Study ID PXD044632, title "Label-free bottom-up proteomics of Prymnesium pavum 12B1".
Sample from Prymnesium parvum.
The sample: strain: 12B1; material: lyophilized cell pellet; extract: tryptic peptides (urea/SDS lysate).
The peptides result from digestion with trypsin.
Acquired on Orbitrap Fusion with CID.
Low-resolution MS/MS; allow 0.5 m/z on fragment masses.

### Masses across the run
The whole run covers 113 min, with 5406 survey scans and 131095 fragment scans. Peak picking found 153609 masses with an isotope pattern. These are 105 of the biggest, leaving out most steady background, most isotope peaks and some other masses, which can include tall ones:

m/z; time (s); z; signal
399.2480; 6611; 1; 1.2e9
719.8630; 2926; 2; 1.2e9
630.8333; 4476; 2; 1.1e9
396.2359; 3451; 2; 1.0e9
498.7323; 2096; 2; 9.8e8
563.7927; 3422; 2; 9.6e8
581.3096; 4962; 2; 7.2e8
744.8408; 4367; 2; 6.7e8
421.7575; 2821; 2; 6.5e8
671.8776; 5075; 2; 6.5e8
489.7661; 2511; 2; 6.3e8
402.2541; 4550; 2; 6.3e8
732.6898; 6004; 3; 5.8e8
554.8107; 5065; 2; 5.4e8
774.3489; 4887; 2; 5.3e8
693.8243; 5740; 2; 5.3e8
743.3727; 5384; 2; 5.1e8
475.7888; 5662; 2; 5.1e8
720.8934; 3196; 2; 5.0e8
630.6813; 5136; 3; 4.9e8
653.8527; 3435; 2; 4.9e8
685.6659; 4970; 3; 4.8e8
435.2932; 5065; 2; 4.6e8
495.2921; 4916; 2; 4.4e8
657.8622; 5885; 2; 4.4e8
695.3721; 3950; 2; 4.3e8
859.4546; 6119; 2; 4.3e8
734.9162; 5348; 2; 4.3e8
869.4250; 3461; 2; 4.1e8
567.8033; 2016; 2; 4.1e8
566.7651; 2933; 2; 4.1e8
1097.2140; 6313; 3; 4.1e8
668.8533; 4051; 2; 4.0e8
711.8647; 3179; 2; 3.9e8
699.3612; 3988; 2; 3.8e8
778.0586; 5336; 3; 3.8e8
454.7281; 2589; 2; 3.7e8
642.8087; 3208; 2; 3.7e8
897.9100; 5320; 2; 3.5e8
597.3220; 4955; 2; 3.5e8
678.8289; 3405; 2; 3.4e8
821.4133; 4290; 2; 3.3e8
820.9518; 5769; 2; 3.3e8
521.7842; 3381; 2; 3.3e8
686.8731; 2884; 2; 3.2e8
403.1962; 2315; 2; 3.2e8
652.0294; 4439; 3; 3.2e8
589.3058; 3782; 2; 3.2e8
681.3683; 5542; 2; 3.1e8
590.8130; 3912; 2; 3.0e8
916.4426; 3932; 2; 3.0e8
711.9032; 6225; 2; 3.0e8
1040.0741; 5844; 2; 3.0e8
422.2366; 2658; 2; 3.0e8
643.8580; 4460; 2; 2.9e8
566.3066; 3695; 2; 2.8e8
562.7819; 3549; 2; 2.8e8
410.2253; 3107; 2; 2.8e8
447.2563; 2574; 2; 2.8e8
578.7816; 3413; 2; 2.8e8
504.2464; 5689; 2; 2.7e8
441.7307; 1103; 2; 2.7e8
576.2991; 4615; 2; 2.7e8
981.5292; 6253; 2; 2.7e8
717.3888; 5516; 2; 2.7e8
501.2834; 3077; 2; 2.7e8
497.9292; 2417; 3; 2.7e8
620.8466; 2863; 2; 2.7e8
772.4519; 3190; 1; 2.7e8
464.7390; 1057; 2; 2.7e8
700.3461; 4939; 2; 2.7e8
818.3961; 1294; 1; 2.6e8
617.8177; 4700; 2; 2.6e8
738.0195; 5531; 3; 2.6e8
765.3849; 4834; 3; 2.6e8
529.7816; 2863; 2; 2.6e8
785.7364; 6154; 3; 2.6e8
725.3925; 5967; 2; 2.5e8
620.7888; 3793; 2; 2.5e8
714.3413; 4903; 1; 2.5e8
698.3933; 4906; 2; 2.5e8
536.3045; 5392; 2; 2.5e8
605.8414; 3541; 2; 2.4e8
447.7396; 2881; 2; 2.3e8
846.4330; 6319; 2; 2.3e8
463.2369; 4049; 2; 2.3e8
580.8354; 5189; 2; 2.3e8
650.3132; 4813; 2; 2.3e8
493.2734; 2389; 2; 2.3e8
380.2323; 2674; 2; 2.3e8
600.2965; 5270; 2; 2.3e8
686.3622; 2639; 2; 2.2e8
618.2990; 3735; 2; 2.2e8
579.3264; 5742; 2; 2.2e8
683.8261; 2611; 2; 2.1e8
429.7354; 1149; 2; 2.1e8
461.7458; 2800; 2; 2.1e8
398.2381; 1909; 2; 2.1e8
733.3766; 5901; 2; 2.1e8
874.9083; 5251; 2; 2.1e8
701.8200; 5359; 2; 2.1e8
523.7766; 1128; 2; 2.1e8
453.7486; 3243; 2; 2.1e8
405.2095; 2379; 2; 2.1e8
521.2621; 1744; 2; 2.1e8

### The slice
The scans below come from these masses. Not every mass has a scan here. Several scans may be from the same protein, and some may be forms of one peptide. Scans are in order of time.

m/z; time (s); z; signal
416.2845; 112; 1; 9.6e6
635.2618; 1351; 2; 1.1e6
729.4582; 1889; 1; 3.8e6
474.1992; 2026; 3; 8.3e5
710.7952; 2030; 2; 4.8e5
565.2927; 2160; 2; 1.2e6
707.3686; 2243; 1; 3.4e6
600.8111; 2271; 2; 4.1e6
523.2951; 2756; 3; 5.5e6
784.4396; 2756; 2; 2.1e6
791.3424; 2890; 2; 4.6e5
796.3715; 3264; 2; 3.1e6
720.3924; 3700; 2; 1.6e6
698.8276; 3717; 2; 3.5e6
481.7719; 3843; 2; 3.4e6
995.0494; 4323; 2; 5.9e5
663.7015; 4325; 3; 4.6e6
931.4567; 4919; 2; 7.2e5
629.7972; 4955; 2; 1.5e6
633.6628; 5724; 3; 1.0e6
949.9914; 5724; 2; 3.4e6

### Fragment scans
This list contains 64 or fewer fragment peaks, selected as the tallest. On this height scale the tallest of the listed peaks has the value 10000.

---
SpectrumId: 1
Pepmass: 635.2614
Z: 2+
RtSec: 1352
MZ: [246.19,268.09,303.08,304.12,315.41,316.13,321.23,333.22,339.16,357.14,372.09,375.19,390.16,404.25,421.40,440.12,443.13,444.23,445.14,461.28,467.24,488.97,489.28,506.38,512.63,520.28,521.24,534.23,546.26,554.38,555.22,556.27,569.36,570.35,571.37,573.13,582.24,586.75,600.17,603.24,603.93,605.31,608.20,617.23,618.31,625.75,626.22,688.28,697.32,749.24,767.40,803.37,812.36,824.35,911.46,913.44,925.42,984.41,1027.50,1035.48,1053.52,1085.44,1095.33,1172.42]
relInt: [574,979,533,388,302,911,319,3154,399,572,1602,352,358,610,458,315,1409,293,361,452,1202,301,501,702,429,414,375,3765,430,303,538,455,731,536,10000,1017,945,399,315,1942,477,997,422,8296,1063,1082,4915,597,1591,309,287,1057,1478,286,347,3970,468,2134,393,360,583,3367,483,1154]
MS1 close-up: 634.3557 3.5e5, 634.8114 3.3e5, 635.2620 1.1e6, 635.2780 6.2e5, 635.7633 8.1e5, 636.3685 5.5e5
Peak annotations: 626.22 prec-H2O 2+, 913.44 y_7, 534.23 y_9-H2O 2+, 1085.44 y_9, 984.41 y_8, 697.32 y_5, 812.36 y_6, 467.24 y_3, 1172.42 y_10, 803.37 b_8, 573.13 b_6, 268.09 b_3-H2O, 582.24 y_4, 688.28 b_7, 357.14 b_4, 555.22 b_6-H2O, 1095.33 b_10, 339.16 b_4-H2O, 586.75 y_10 2+
Candidates: {"PSTATDDDYER": 0.99}
Protein: Aminopeptidase N (AB1Y20_008908, A0AB34K2L6)

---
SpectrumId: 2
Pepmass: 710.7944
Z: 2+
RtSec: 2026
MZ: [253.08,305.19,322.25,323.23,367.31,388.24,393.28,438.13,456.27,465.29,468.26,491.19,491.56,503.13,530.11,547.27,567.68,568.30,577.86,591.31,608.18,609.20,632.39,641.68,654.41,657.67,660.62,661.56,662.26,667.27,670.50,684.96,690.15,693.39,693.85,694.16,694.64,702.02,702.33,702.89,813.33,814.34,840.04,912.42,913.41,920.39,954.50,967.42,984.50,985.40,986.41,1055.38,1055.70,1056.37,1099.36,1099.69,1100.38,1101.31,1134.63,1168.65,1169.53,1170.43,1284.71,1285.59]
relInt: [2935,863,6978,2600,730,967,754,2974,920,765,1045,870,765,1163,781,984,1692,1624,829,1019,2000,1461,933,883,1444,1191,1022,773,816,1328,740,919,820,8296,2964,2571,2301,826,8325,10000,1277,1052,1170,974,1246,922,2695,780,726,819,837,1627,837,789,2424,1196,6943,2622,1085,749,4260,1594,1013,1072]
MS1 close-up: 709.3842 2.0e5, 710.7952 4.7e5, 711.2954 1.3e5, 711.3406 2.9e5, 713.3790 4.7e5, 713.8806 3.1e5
Peak annotations: 322.25 y_2, 438.13 b_4, 253.08 b_2, 1099.36 b_10, 608.18 b_6, 813.33 y_6, 591.31 b_6-NH3, 912.42 y_7, 491.19 b_5-H2O, 305.19 y_2-NH3, 702.02 prec-H2O 2+, 967.42 b_9-NH3, 1168.65 y_10, 984.50 b_9
Candidates: {"HDGQAVTC(cam)DDFR": 0.99}
Protein: Aminopeptidase N (AB1Y20_008908, A0AB34K2L6)

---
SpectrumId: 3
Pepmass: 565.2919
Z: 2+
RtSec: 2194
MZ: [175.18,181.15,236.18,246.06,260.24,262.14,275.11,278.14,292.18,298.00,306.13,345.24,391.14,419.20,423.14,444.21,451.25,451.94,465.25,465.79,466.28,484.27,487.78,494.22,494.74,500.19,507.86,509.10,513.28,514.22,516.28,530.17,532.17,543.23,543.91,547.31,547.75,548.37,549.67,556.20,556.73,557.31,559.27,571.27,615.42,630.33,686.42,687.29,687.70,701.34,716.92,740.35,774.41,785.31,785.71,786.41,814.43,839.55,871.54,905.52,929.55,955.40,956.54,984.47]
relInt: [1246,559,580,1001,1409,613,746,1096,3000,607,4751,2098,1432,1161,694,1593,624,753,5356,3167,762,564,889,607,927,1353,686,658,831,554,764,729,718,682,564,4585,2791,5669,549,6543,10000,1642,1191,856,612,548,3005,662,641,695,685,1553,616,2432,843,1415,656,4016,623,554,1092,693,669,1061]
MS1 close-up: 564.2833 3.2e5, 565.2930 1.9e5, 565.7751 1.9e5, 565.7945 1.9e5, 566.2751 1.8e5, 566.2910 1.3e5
Peak annotations: 556.73 prec-H2O 2+, 686.42 y_6, 785.31 y_7, 345.24 b_4, 444.21 b_5, 500.19 y_4, 175.18 y_1 or b_2, 559.27 b_6, 246.06 b_3, 571.27 y_5, 687.29 y_6 13C, 630.33 b_7
Candidates: {"SSAVVDAPVER": 0.99}
Protein: Aminopeptidase N (AB1Y20_008908, A0AB34K2L6)

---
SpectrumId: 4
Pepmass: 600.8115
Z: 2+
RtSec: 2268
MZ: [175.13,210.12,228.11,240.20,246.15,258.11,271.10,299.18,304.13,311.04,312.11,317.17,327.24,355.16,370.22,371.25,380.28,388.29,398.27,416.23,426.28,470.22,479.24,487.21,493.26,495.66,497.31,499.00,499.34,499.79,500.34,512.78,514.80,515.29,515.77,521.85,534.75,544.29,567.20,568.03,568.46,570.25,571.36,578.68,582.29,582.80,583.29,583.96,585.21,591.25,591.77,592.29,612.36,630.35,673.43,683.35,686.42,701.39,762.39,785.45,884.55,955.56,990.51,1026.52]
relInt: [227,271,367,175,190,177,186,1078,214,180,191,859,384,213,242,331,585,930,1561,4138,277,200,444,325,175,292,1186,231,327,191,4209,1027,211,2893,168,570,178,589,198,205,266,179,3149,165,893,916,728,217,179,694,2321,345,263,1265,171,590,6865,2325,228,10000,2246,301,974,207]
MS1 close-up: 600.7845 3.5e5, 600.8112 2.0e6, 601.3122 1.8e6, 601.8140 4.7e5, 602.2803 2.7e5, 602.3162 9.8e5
Against scan 3, the neutral mass is about 71.04 Da heavier. The peaks in common include scan 3's y_4, y_5, y_6 and y_7. Moved by the same mass: that scan's b_3 to 317.17 (b_4 here), b_4 to 416.23 (b_5 here), b_5 to 515.29 (b_6 here), b_6 to 630.35 (b_7 here), b_7 to 701.39 (b_8 here).
Peak annotations: 785.45 y_7, 686.42 y_6, 500.34 y_4, 416.23 b_5, 571.36 y_5, 515.29 b_6, 701.39 b_8, 591.77 prec-H2O 2+, 884.55 y_8, 398.27 b_5-H2O, 630.35 b_7, 497.31 b_6-H2O, 299.18 b_4-H2O, 512.78 y_10-H2O 2+, 388.29 a_5, 317.17 b_4, 683.35 b_8-H2O, 521.85 y_10 2+, 228.11 b_3-H2O, 955.56 y_9, 612.36 b_7-H2O, 175.13 y_1, 304.13 y_2, 1026.52 b_11, 246.15 b_3
Candidates: {"ASSAVVDAPVER": 0.99}
Protein: Aminopeptidase N (AB1Y20_008908, A0AB34K2L6)

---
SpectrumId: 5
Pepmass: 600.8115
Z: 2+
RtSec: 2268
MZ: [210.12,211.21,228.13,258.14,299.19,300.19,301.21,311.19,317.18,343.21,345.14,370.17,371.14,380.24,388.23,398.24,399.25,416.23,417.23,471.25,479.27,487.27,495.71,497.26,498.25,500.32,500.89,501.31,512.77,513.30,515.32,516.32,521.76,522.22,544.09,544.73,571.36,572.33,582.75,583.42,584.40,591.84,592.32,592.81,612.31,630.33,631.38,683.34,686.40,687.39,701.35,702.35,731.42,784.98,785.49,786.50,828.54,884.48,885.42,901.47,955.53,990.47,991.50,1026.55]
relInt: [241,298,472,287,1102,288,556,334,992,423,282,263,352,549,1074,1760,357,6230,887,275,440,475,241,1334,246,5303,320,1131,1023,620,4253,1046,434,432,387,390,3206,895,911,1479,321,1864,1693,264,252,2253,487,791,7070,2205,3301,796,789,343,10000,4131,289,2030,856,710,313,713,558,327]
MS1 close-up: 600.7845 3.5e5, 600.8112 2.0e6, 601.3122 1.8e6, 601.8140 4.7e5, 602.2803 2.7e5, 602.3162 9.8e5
The same precursor as scan 4 and at about the same time. The peaks in common include scan 4's b_11, y_4, y_5, y_6, y_7, y_8, y_9 and y_10 2+.
Peak annotations: 785.49 y_7, 686.40 y_6, 416.23 b_5, 500.32 y_4, 515.32 b_6, 786.50 y_7 13C, 701.35 b_8, 571.36 y_5, 630.33 b_7, 687.39 y_6 13C, 884.48 y_8, 591.84 prec-H2O 2+, 398.24 b_5-H2O, 497.26 b_6-H2O, 299.19 b_4-H2O, 388.23 a_5, 516.32 b_6 13C, 512.77 y_10-H2O 2+, 317.18 b_4, 572.33 y_5 13C, 417.23 b_5 13C, 885.42 y_8 13C, 702.35 b_8 13C, 683.34 b_8-H2O, 631.38 b_7 13C, 487.27 a_6, 228.13 b_3-H2O, 521.76 y_10 2+, 1026.55 b_11, 955.53 y_9, 612.31 b_7-H2O, 498.25 b_6-H2O 13C
Candidates: {"ASSAVVDAPVER": 0.99}
Protein: Aminopeptidase N (AB1Y20_008908, A0AB34K2L6)

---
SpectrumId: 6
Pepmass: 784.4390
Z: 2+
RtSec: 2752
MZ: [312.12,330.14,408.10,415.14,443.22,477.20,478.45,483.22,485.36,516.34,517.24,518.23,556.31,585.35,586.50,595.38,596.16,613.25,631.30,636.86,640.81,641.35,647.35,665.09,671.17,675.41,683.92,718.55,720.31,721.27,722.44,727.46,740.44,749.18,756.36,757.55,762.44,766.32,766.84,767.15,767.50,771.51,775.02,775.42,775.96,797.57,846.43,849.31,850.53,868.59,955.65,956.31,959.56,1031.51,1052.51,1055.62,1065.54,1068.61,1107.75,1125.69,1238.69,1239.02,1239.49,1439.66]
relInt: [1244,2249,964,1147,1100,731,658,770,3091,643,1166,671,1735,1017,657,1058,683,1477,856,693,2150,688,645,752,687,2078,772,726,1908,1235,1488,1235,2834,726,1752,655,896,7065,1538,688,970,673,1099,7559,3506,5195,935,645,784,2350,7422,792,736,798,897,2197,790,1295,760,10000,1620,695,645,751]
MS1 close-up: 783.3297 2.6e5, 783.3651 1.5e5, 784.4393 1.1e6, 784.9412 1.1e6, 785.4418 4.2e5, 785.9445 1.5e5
Peak annotations: 1125.69 y_12, 775.42 prec-H2O 2+, 955.65 y_10, 797.57 y_8, 485.36 y_4, 740.44 y_7, 868.59 y_9, 330.14 b_3, 1055.62 a_12, 1238.69 y_13, 722.44 y_7-H2O, 613.25 b_6, 1068.61 y_11, 312.12 b_3-H2O, 727.46 y_15 2+, 415.14 a_4, 443.22 b_4, 595.38 b_6-H2O, 585.35 a_6, 1065.54 b_12-H2O, 850.53 y_9-H2O, 683.92 y_14 2+, 483.22 b_5-NH3, 1107.75 y_12-H2O, 718.55 y_15-H2O 2+, 771.51 b_8
Candidates: {"NSQIGLSAGPGTPIKK": 0.99}
Protein: Tr-type G domain-containing protein (AB1Y20_006894, A0AB34J1P2)

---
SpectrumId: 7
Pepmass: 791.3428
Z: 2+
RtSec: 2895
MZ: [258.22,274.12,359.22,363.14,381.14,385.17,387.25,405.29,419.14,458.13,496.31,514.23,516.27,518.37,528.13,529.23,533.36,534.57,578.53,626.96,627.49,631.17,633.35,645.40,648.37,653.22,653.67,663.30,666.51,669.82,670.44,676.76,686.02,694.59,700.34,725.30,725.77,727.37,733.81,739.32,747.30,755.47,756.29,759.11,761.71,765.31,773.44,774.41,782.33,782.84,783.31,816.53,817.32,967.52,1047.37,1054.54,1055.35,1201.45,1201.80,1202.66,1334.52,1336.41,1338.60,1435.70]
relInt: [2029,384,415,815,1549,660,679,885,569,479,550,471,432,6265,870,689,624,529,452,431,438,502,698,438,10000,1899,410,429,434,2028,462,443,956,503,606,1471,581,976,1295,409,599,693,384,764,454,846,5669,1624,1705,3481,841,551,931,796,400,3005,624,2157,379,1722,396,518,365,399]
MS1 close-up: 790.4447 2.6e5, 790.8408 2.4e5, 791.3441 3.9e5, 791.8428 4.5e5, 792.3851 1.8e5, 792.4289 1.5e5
Peak annotations: 1054.54 y_10, 1201.45 y_11, 669.82 y_12 2+, 782.33 prec-H2O 2+, 381.14 b_3, 733.81 y_13 2+, 817.32 b_7, 528.13 b_4, 765.31 y_7, 363.14 b_3-H2O, 967.52 y_9, 1055.35 y_10 13C, 533.36 y_5, 747.30 y_7-H2O, 1336.41 b_12, 516.27 y_5-NH3, 1435.70 b_13, 1338.60 y_12
Candidates: {"DQHFSSDMTSEAVK": 0.99}
Protein: Aminopeptidase N (AB1Y20_008908, A0AB34K2L6)

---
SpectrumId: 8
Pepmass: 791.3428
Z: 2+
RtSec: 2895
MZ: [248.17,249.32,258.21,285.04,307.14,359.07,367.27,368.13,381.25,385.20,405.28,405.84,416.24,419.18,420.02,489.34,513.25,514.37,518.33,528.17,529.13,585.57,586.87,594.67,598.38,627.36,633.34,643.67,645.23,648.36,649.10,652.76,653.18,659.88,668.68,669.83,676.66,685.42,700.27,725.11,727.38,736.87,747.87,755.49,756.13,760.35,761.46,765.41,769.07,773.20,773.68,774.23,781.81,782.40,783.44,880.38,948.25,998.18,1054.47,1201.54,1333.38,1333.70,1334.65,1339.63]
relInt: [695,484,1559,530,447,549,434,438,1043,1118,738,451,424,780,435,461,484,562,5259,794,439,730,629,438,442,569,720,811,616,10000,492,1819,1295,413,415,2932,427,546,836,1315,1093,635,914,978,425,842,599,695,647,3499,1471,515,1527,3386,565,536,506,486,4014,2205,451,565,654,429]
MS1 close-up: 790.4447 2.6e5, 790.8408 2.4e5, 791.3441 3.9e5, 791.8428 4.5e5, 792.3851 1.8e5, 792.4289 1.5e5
The same precursor as scan 7 and at about the same time. Shared peaks include scan 7's b_3, b_4, y_7, y_10, y_11 and y_12 2+.
Peak annotations: 1054.47 y_10, 782.40 prec-H2O 2+, 669.83 y_12 2+, 1201.54 y_11, 725.11 y_13-H2O 2+, 381.25 b_3, 528.17 b_4, 765.41 y_7, 685.42 b_6-NH3, 880.38 y_8, 948.25 b_8, 598.38 b_5-NH3
Candidates: {"DQHFSSDMTSEAVK": 0.99}
Protein: Aminopeptidase N (AB1Y20_008908, A0AB34K2L6)

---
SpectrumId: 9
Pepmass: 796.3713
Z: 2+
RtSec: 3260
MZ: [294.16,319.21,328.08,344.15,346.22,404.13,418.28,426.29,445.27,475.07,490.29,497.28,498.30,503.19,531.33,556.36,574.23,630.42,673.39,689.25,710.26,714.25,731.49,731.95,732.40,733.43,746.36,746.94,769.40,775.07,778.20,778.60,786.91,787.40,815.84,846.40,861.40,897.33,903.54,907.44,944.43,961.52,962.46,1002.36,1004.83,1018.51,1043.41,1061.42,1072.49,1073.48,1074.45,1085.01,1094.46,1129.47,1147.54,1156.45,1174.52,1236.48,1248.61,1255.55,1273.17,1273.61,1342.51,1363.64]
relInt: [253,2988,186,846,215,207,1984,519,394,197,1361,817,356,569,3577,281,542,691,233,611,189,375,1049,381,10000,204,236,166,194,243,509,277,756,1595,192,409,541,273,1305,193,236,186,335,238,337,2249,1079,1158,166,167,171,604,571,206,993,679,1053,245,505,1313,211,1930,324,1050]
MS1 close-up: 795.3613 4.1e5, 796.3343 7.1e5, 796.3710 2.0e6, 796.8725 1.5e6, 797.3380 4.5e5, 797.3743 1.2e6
Peak annotations: 531.33 y_5, 319.21 y_3, 1018.51 y_10, 418.28 y_4, 1273.61 b_12, 787.40 prec-H2O 2+, 1255.55 b_12-H2O, 903.54 y_9, 1061.42 b_10, 1043.41 b_10-H2O, 1174.52 b_11, 1363.64 y_13, 731.49 y_7, 1147.54 y_11, 344.15 b_3, 630.42 y_6, 1156.45 b_11-H2O, 689.25 b_6, 574.23 b_5, 861.40 b_8, 1248.61 y_12, 846.40 y_8, 445.27 b_4, 962.46 b_9, 556.36 b_5-H2O, 944.43 b_9-H2O, 746.36 b_7, 1129.47 y_11-H2O
Candidates: {"VEDTEDGDTVLVSGR": 0.99}
Protein: Tr-type G domain-containing protein (AB1Y20_006894, A0AB34J1P2)

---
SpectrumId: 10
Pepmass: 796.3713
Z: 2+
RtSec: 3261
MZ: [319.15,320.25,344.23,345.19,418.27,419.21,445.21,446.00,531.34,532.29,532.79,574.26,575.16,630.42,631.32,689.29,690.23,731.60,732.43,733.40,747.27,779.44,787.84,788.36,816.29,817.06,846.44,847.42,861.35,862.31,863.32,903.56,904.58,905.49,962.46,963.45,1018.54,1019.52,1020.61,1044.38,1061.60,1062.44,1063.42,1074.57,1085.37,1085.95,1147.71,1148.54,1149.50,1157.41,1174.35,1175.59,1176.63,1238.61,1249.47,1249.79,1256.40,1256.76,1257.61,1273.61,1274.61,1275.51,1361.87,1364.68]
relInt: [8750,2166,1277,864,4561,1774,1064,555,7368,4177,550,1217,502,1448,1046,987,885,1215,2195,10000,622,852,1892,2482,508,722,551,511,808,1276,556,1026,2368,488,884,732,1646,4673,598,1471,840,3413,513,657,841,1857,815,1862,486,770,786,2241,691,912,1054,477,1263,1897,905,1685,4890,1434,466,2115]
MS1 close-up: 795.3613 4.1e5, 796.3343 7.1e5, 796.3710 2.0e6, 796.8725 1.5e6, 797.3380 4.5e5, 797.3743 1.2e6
Same precursor as scan 9 and at about the same time. Shared peaks include scan 9's y_4, y_5, y_6, y_7, y_8, y_9, y_10 and y_11.
Peak annotations: 319.15 y_3, 531.34 y_5, 418.27 y_4, 419.21 y_4 13C, 1273.61 b_12, 1018.54 y_10, 630.42 y_6, 344.23 b_3, 574.26 b_5, 731.60 y_7, 445.21 b_4, 903.56 y_9, 689.29 b_6, 962.46 b_9, 1061.60 b_10, 1147.71 y_11, 861.35 b_8, 846.44 y_8, 575.16 b_5 13C
Candidates: {"VEDTEDGDTVLVSGR": 0.99}
Protein: Tr-type G domain-containing protein (AB1Y20_006894, A0AB34J1P2)

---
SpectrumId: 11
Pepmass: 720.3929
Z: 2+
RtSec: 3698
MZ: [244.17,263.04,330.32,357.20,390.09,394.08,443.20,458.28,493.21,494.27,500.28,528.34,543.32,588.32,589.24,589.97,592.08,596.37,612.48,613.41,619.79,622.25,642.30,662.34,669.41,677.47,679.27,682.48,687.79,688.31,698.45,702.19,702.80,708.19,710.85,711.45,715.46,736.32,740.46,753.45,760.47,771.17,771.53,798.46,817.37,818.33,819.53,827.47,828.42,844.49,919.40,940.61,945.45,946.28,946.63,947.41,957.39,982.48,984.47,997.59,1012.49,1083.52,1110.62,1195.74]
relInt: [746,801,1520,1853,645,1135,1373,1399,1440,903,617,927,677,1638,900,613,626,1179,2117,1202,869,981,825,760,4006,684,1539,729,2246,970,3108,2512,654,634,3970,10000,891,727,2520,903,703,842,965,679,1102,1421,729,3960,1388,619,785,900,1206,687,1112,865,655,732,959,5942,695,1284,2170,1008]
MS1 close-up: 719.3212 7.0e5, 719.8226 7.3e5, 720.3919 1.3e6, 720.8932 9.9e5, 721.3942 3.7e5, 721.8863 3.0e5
Compared with scan 6, this peptide measures about 128.09 Da lighter. The peaks in common include that scan's b_4 and b_8. Moved by the same mass: scan 6's y_4 to 357.20 (y_3 here), y_7 to 612.48 (y_6 here), y_8 to 669.41 (y_7 here), y_9 to 740.46 (y_8 here), y_10 to 827.47 (y_9 here).
Peak annotations: 711.45 prec-H2O 2+, 997.59 y_11, 669.41 y_7, 827.47 y_9, 740.46 y_8, 1110.62 y_12, 612.48 y_6, 357.20 y_3, 458.28 y_4, 443.20 b_4, 1083.52 b_12, 596.37 b_6-NH3, 771.53 b_8, 753.45 b_8-H2O, 940.61 y_10, 619.79 y_13 2+, 982.48 b_11, 682.48 b_7-H2O, 500.28 b_5
Candidates: {"NSQIGLSAGPGTPIK": 0.99}
Protein: Tr-type G domain-containing protein (AB1Y20_006894, A0AB34J1P2)

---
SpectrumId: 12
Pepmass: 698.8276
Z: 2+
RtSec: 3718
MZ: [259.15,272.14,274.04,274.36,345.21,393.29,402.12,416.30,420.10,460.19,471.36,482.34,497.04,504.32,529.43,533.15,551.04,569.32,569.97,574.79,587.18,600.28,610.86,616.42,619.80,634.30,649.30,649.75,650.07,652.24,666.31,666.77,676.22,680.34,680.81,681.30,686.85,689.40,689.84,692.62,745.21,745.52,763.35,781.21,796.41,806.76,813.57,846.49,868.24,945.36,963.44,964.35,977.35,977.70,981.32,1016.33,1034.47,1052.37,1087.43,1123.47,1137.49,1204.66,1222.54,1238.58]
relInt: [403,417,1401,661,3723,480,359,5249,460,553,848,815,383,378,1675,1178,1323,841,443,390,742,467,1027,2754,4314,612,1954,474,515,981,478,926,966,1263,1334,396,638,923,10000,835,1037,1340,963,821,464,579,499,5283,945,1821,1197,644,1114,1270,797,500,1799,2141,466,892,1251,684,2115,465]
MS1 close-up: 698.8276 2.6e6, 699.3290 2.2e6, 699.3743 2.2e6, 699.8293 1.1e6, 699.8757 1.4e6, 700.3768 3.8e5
Peak annotations: 689.84 prec-H2O 2+, 846.49 y_8, 416.30 y_4, 619.80 y_11 2+, 345.21 y_3, 616.42 y_6, 1052.37 b_10, 1222.54 b_12, 1034.47 b_10-H2O, 529.43 y_5, 274.04 y_2, 745.52 y_7, 551.04 b_5, 977.70 y_9, 1137.49 y_10, 963.44 b_9-H2O, 533.15 b_5-H2O, 652.24 b_6, 763.35 b_7-H2O, 868.24 b_8, 1123.47 b_11, 569.32 y_10 2+, 781.21 b_7, 981.32 b_9, 1204.66 b_12-H2O, 964.35 b_9-H2O 13C, 634.30 b_6-H2O, 1238.58 y_11, 420.10 b_4, 402.12 b_4-H2O
Candidates: {"SATC(cam)MTESIAAVR": 0.99}
Protein: Aminopeptidase N (AB1Y20_008908, A0AB34K2L6)

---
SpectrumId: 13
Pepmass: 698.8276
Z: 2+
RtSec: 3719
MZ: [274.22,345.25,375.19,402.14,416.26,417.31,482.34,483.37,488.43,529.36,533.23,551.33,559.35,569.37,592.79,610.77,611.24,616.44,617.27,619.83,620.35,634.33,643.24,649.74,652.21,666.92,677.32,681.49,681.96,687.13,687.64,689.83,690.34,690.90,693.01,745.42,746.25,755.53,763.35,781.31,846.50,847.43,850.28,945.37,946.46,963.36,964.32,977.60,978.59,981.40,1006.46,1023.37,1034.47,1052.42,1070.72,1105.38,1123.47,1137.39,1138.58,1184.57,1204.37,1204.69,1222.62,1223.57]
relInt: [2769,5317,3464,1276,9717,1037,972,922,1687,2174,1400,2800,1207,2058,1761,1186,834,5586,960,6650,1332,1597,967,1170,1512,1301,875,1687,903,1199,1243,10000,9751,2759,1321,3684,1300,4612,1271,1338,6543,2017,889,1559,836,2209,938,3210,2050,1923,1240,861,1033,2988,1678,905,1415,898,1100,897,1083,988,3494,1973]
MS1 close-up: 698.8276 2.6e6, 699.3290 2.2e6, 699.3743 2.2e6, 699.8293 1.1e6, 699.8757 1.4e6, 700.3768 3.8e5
Same precursor as scan 12 and at about the same time. The peaks in common include that scan's y_4, y_5, y_6, y_7, y_8, y_9, y_10 2+ and y_11 2+.
Peak annotations: 689.83 prec-H2O 2+, 416.26 y_4, 619.83 y_11 2+, 846.50 y_8, 616.44 y_6, 345.25 y_3, 745.42 y_7, 1222.62 b_12, 977.60 y_9, 1052.42 b_10, 551.33 b_5, 274.22 y_2, 963.36 b_9-H2O, 529.36 y_5, 569.37 y_10 2+, 978.59 y_9 13C, 847.43 y_8 13C, 1223.57 b_12 13C, 981.40 b_9, 634.33 b_6-H2O, 652.21 b_6, 1123.47 b_11, 533.23 b_5-H2O, 781.31 b_7, 746.25 y_7 13C, 402.14 b_4-H2O, 763.35 b_7-H2O, 417.31 y_4 13C, 1034.47 b_10-H2O, 617.27 y_6 13C, 964.32 b_9-H2O 13C, 850.28 b_8-H2O
Candidates: {"SATC(cam)MTESIAAVR": 0.99}
Protein: Aminopeptidase N (AB1Y20_008908, A0AB34K2L6)

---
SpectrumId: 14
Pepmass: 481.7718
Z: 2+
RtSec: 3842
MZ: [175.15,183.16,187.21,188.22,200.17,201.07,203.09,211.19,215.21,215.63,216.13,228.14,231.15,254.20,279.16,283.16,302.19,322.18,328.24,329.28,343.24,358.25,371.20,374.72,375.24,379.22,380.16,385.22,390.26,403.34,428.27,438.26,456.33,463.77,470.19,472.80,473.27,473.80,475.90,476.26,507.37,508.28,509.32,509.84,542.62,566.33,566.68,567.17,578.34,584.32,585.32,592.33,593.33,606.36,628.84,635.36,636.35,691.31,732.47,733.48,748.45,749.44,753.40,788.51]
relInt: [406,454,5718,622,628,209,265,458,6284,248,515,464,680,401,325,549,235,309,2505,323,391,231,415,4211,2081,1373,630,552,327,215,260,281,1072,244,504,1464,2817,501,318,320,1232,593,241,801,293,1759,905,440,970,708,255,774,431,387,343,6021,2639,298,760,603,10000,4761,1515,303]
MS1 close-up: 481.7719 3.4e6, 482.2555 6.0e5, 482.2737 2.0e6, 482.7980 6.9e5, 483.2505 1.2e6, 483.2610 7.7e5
Peak annotations: 748.45 y_7, 215.21 b_2, 635.36 y_6, 187.21 a_2, 749.44 y_7 13C, 374.72 y_7 2+, 636.35 y_6 13C, 328.24 b_3, 566.33 b_6-H2O, 472.80 prec-H2O 2+, 379.22 y_3, 507.37 y_4, 456.33 b_5, 578.34 y_5, 584.32 b_6, 385.22 b_4, 175.15 y_1, 322.18 y_2, 788.51 b_8, 438.26 b_5-H2O, 428.27 a_5, 585.32 b_6 13C
Candidates: {"TLLGAQGFR": 0.99}
Protein: Aminopeptidase N (AB1Y20_008908, A0AB34K2L6)

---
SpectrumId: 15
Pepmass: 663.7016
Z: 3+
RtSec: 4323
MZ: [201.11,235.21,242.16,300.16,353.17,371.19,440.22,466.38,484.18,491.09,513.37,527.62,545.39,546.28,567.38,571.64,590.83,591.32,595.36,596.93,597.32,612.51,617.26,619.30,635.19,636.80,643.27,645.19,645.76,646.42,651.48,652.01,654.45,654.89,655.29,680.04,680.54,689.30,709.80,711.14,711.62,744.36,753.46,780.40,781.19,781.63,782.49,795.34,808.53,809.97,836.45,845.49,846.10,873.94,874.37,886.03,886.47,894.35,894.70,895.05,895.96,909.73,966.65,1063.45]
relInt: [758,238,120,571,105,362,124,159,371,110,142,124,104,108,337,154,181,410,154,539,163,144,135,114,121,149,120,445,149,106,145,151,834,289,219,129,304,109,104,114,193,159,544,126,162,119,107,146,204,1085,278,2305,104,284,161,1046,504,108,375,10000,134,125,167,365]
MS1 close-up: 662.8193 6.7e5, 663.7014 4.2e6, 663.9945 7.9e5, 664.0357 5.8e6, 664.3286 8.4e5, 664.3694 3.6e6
Peak annotations: 895.05 y_16 2+, 845.49 y_15 2+, 809.97 y_14 2+, 886.03 y_16-H2O 2+, 201.11 b_2, 300.16 b_3, 753.46 y_13 2+, 371.19 b_4, 567.38 y_5, 836.45 y_15-H2O 2+, 808.53 y_7
Candidates: {"TVVAIKPQENTQLSGLYK": 0.99}
Protein: Aminopeptidase N (AB1Y20_008908, A0AB34K2L6)

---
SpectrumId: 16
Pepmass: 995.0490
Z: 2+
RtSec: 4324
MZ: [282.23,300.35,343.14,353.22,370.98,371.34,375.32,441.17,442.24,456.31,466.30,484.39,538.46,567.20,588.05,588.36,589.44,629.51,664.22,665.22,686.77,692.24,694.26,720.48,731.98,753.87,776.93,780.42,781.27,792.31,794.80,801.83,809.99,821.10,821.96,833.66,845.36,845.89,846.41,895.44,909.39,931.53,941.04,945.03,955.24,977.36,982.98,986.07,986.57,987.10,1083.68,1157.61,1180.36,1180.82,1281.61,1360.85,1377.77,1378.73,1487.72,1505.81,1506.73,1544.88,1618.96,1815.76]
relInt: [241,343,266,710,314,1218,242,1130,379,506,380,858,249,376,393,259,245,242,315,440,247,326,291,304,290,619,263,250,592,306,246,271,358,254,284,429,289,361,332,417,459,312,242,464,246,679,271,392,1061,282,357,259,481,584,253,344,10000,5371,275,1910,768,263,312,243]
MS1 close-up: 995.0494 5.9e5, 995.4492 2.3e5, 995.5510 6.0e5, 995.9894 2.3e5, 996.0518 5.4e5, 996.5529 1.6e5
The same neutral mass as scan 15, at another charge and at about the same time. Recurring here: scan 15's b_3, b_4, y_5 and y_14 2+.
Peak annotations: 1377.77 y_12, 1378.73 y_12 13C, 1505.81 y_13, 371.34 b_4, 484.39 b_5, 1506.73 y_13 13C, 353.22 b_4-H2O, 456.31 a_5, 909.39 y_8, 986.07 prec-H2O 2+, 466.30 b_5-H2O, 567.20 y_5, 809.99 y_14 2+, 1360.85 y_12-NH3, 300.35 b_3, 1618.96 y_14, 1487.72 y_13-H2O, 343.14 a_4, 282.23 b_3-H2O
Candidates: {"TVVAIKPQENTQLSGLYK": 0.90}
Protein: Aminopeptidase N (AB1Y20_008908, A0AB34K2L6)

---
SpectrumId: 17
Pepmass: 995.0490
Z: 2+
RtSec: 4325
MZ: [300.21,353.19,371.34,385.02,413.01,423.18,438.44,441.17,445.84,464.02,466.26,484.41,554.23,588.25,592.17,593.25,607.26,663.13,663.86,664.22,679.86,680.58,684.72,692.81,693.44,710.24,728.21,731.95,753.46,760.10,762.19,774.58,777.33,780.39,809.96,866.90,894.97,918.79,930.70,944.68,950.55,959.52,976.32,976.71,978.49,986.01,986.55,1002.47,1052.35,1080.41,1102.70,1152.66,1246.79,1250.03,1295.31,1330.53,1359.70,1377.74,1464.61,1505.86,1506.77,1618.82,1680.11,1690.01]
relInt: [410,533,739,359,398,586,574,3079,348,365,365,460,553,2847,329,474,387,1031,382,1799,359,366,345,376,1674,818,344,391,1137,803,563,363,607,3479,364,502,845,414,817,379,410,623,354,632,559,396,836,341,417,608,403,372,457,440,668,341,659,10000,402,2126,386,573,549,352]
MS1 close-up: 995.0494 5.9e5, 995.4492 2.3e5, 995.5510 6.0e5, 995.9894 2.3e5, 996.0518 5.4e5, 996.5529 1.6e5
Same precursor as scan 16 and at about the same time. The peaks in common include that scan's b_3, b_4, b_5, y_12, y_13, y_14 and y_14 2+.
Peak annotations: 1377.74 y_12, 1505.86 y_13, 753.46 y_13 2+, 894.97 y_16 2+, 371.34 b_4, 1359.70 y_12-H2O, 1080.41 b_10, 423.18 y_3, 1618.82 y_14, 1680.11 b_16, 353.19 b_4-H2O, 484.41 b_5, 300.21 b_3, 986.01 prec-H2O 2+, 1506.77 y_13 13C, 944.68 y_17 2+, 1152.66 y_10, 466.26 b_5-H2O, 809.96 y_14 2+, 1690.01 y_15
Candidates: {"TVVAIKPQENTQLSGLYK": 0.99}
Protein: Aminopeptidase N (AB1Y20_008908, A0AB34K2L6)

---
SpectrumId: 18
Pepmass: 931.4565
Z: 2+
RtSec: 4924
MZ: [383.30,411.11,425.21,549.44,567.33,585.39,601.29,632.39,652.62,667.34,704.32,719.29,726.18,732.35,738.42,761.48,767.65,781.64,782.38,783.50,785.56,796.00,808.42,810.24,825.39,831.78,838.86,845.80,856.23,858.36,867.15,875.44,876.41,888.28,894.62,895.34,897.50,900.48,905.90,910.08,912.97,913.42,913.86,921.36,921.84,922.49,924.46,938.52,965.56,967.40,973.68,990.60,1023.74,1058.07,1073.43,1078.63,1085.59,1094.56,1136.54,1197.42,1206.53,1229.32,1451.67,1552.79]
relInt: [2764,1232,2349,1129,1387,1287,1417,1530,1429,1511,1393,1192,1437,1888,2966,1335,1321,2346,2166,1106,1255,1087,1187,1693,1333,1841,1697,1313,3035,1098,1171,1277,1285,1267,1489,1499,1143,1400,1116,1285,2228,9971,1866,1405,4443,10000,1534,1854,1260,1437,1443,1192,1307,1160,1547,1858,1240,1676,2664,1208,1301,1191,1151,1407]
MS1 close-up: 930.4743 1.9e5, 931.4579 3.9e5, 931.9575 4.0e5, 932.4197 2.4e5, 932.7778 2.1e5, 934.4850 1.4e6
Peak annotations: 922.49 prec-H2O 2+, 1136.54 b_9, 938.52 y_8, 1094.56 y_9, 924.46 b_7, 1552.79 b_13, 411.11 y_3, 1451.67 b_12
Candidates: {"ITYFQDRPDIMATYK": 0.70, "another sequence or form": 0.30}
Protein: Aminopeptidase N (AB1Y20_008908, A0AB34K2L6), if the peptide is right

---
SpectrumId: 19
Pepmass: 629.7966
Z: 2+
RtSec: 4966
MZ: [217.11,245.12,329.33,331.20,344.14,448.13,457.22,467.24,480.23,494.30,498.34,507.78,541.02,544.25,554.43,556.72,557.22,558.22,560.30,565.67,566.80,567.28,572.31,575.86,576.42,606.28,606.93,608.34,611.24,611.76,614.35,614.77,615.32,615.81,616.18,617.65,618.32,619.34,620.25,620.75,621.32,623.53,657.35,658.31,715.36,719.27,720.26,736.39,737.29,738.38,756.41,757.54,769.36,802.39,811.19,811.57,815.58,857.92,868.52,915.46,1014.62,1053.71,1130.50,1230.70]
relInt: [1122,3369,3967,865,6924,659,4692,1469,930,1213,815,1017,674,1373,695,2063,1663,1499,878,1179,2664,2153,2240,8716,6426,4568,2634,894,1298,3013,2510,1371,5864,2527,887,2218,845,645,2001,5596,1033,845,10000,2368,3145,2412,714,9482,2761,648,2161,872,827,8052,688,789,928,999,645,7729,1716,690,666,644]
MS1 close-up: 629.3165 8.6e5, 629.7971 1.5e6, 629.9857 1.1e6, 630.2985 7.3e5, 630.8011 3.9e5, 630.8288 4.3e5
Peak annotations: 802.39 y_6, 915.46 y_7, 344.14 b_3, 620.75 prec-H2O 2+, 457.22 b_4, 245.12 b_2, 715.36 y_5, 614.35 y_4, 572.31 y_9 2+, 1014.62 y_8, 467.24 y_3, 544.25 b_5, 217.11 a_2, 507.78 y_8 2+
Candidates: {"DEVLSTFYER": 0.99}
Protein: Aminopeptidase N (AB1Y20_008908, A0AB34K2L6)

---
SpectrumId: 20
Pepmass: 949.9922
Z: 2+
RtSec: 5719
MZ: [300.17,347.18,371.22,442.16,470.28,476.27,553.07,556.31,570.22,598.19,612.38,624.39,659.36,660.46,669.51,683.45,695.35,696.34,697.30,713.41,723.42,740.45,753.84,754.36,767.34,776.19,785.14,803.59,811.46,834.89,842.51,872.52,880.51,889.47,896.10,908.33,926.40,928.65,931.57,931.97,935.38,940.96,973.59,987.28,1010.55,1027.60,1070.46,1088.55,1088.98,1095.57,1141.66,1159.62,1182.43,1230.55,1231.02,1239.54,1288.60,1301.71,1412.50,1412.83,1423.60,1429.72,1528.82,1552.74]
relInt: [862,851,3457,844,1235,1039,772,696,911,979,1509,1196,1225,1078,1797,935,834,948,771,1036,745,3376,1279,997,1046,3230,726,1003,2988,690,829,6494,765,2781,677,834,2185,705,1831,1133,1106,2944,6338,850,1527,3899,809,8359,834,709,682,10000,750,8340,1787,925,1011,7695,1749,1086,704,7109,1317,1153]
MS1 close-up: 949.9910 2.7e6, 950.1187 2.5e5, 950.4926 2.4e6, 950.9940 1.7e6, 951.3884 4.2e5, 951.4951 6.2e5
Peak annotations: 1159.62 y_11, 1088.55 y_10, 1230.55 y_12, 1301.71 y_13, 1429.72 y_14, 872.52 y_8, 973.59 y_9, 1027.60 b_10, 371.22 b_3, 740.45 b_7, 811.46 b_8, 940.96 prec-H2O 2+, 926.40 b_9, 669.51 b_6, 1010.55 b_10-NH3, 1528.82 y_15, 470.28 b_4, 1552.74 b_15, 660.46 y_6, 476.27 y_4, 1239.54 b_12, 300.17 b_2, 347.18 y_3, 723.42 b_7-NH3, 1423.60 b_14, 1141.66 y_11-H2O
Candidates: {"WLAVQAAADTPDALETVK": 0.99}
Protein: Aminopeptidase N (AB1Y20_008908, A0AB34K2L6)

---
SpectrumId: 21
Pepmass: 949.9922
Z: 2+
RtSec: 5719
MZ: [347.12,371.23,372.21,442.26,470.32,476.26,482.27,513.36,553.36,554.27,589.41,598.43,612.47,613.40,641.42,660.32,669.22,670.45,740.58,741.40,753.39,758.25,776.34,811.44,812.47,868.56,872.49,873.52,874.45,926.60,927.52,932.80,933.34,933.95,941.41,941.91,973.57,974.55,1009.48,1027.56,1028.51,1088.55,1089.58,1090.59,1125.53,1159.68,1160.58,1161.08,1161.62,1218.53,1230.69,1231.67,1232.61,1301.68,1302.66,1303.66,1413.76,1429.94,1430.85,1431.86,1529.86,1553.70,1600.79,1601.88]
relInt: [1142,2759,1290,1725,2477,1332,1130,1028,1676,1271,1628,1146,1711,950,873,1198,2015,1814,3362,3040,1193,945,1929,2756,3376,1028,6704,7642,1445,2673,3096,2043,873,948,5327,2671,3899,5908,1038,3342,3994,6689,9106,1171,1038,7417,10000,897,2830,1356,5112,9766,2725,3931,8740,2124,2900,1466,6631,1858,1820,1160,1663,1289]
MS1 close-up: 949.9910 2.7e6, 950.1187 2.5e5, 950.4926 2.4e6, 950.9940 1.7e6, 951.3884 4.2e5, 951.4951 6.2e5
The same precursor as scan 20 and at about the same time. The peaks in common include that scan's y_4, y_6, y_8, y_9, y_10, y_11, y_12 and y_13.
Peak annotations: 1159.68 y_11, 872.49 y_8, 1088.55 y_10, 941.41 prec-H2O 2+, 1230.69 y_12, 1301.68 y_13, 973.57 y_9, 740.58 b_7, 1027.56 b_10, 371.23 b_3, 811.44 b_8, 926.60 b_9, 470.32 b_4, 442.26 a_4, 589.41 y_5, 476.26 y_4, 660.32 y_6, 598.43 b_5, 347.12 y_3, 1009.48 b_10-H2O, 641.42 a_6
Candidates: {"WLAVQAAADTPDALETVK": 0.99}
Protein: Aminopeptidase N (AB1Y20_008908, A0AB34K2L6)

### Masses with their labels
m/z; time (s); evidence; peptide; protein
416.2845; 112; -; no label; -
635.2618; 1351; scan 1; PSTATDDDYER; Aminopeptidase N (A0AB34K2L6)
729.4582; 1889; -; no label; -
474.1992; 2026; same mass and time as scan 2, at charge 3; HDGQAVTC(cam)DDFR; Aminopeptidase N (A0AB34K2L6)
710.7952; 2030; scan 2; HDGQAVTC(cam)DDFR; Aminopeptidase N (A0AB34K2L6)
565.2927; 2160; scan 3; SSAVVDAPVER; Aminopeptidase N (A0AB34K2L6)
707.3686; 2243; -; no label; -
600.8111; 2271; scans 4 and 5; ASSAVVDAPVER; Aminopeptidase N (A0AB34K2L6)
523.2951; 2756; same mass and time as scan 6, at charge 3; NSQIGLSAGPGTPIKK; Tr-type G domain-containing protein (A0AB34J1P2)
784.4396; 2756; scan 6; NSQIGLSAGPGTPIKK; Tr-type G domain-containing protein (A0AB34J1P2)
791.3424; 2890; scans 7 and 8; DQHFSSDMTSEAVK; Aminopeptidase N (A0AB34K2L6)
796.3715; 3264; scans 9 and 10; VEDTEDGDTVLVSGR; Tr-type G domain-containing protein (A0AB34J1P2)
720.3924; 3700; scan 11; NSQIGLSAGPGTPIK; Tr-type G domain-containing protein (A0AB34J1P2)
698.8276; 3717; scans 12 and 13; SATC(cam)MTESIAAVR; Aminopeptidase N (A0AB34K2L6)
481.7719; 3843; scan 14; TLLGAQGFR; Aminopeptidase N (A0AB34K2L6)
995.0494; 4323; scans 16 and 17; TVVAIKPQENTQLSGLYK; Aminopeptidase N (A0AB34K2L6)
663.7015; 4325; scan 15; TVVAIKPQENTQLSGLYK; Aminopeptidase N (A0AB34K2L6)
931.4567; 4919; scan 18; ITYFQDRPDIMATYK (uncertain); Aminopeptidase N (A0AB34K2L6), if the peptide is right
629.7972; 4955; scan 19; DEVLSTFYER; Aminopeptidase N (A0AB34K2L6)
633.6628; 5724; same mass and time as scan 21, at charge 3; WLAVQAAADTPDALETVK; Aminopeptidase N (A0AB34K2L6)
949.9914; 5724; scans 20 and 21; WLAVQAAADTPDALETVK; Aminopeptidase N (A0AB34K2L6)

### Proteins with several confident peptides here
- Scans 1, 2, 3, 4, 5, 7, 8, 12, 13, 14, 15, 16, 17, 19, 20 and 21: 10 peptides of Aminopeptidase N (AB1Y20_008908, A0AB34K2L6). These scans cover residues 31-42, 133-150, 319-329, 366-379, 432-440, 450-461, 742-754, 765-774 and 787-804 of its 908 residues. Scan 18 may belong here too.
- Scans 6, 9, 10 and 11: 3 peptides of Tr-type G domain-containing protein (AB1Y20_006894, A0AB34J1P2). These scans cover residues 279-294 and 393-407 of its 645 residues.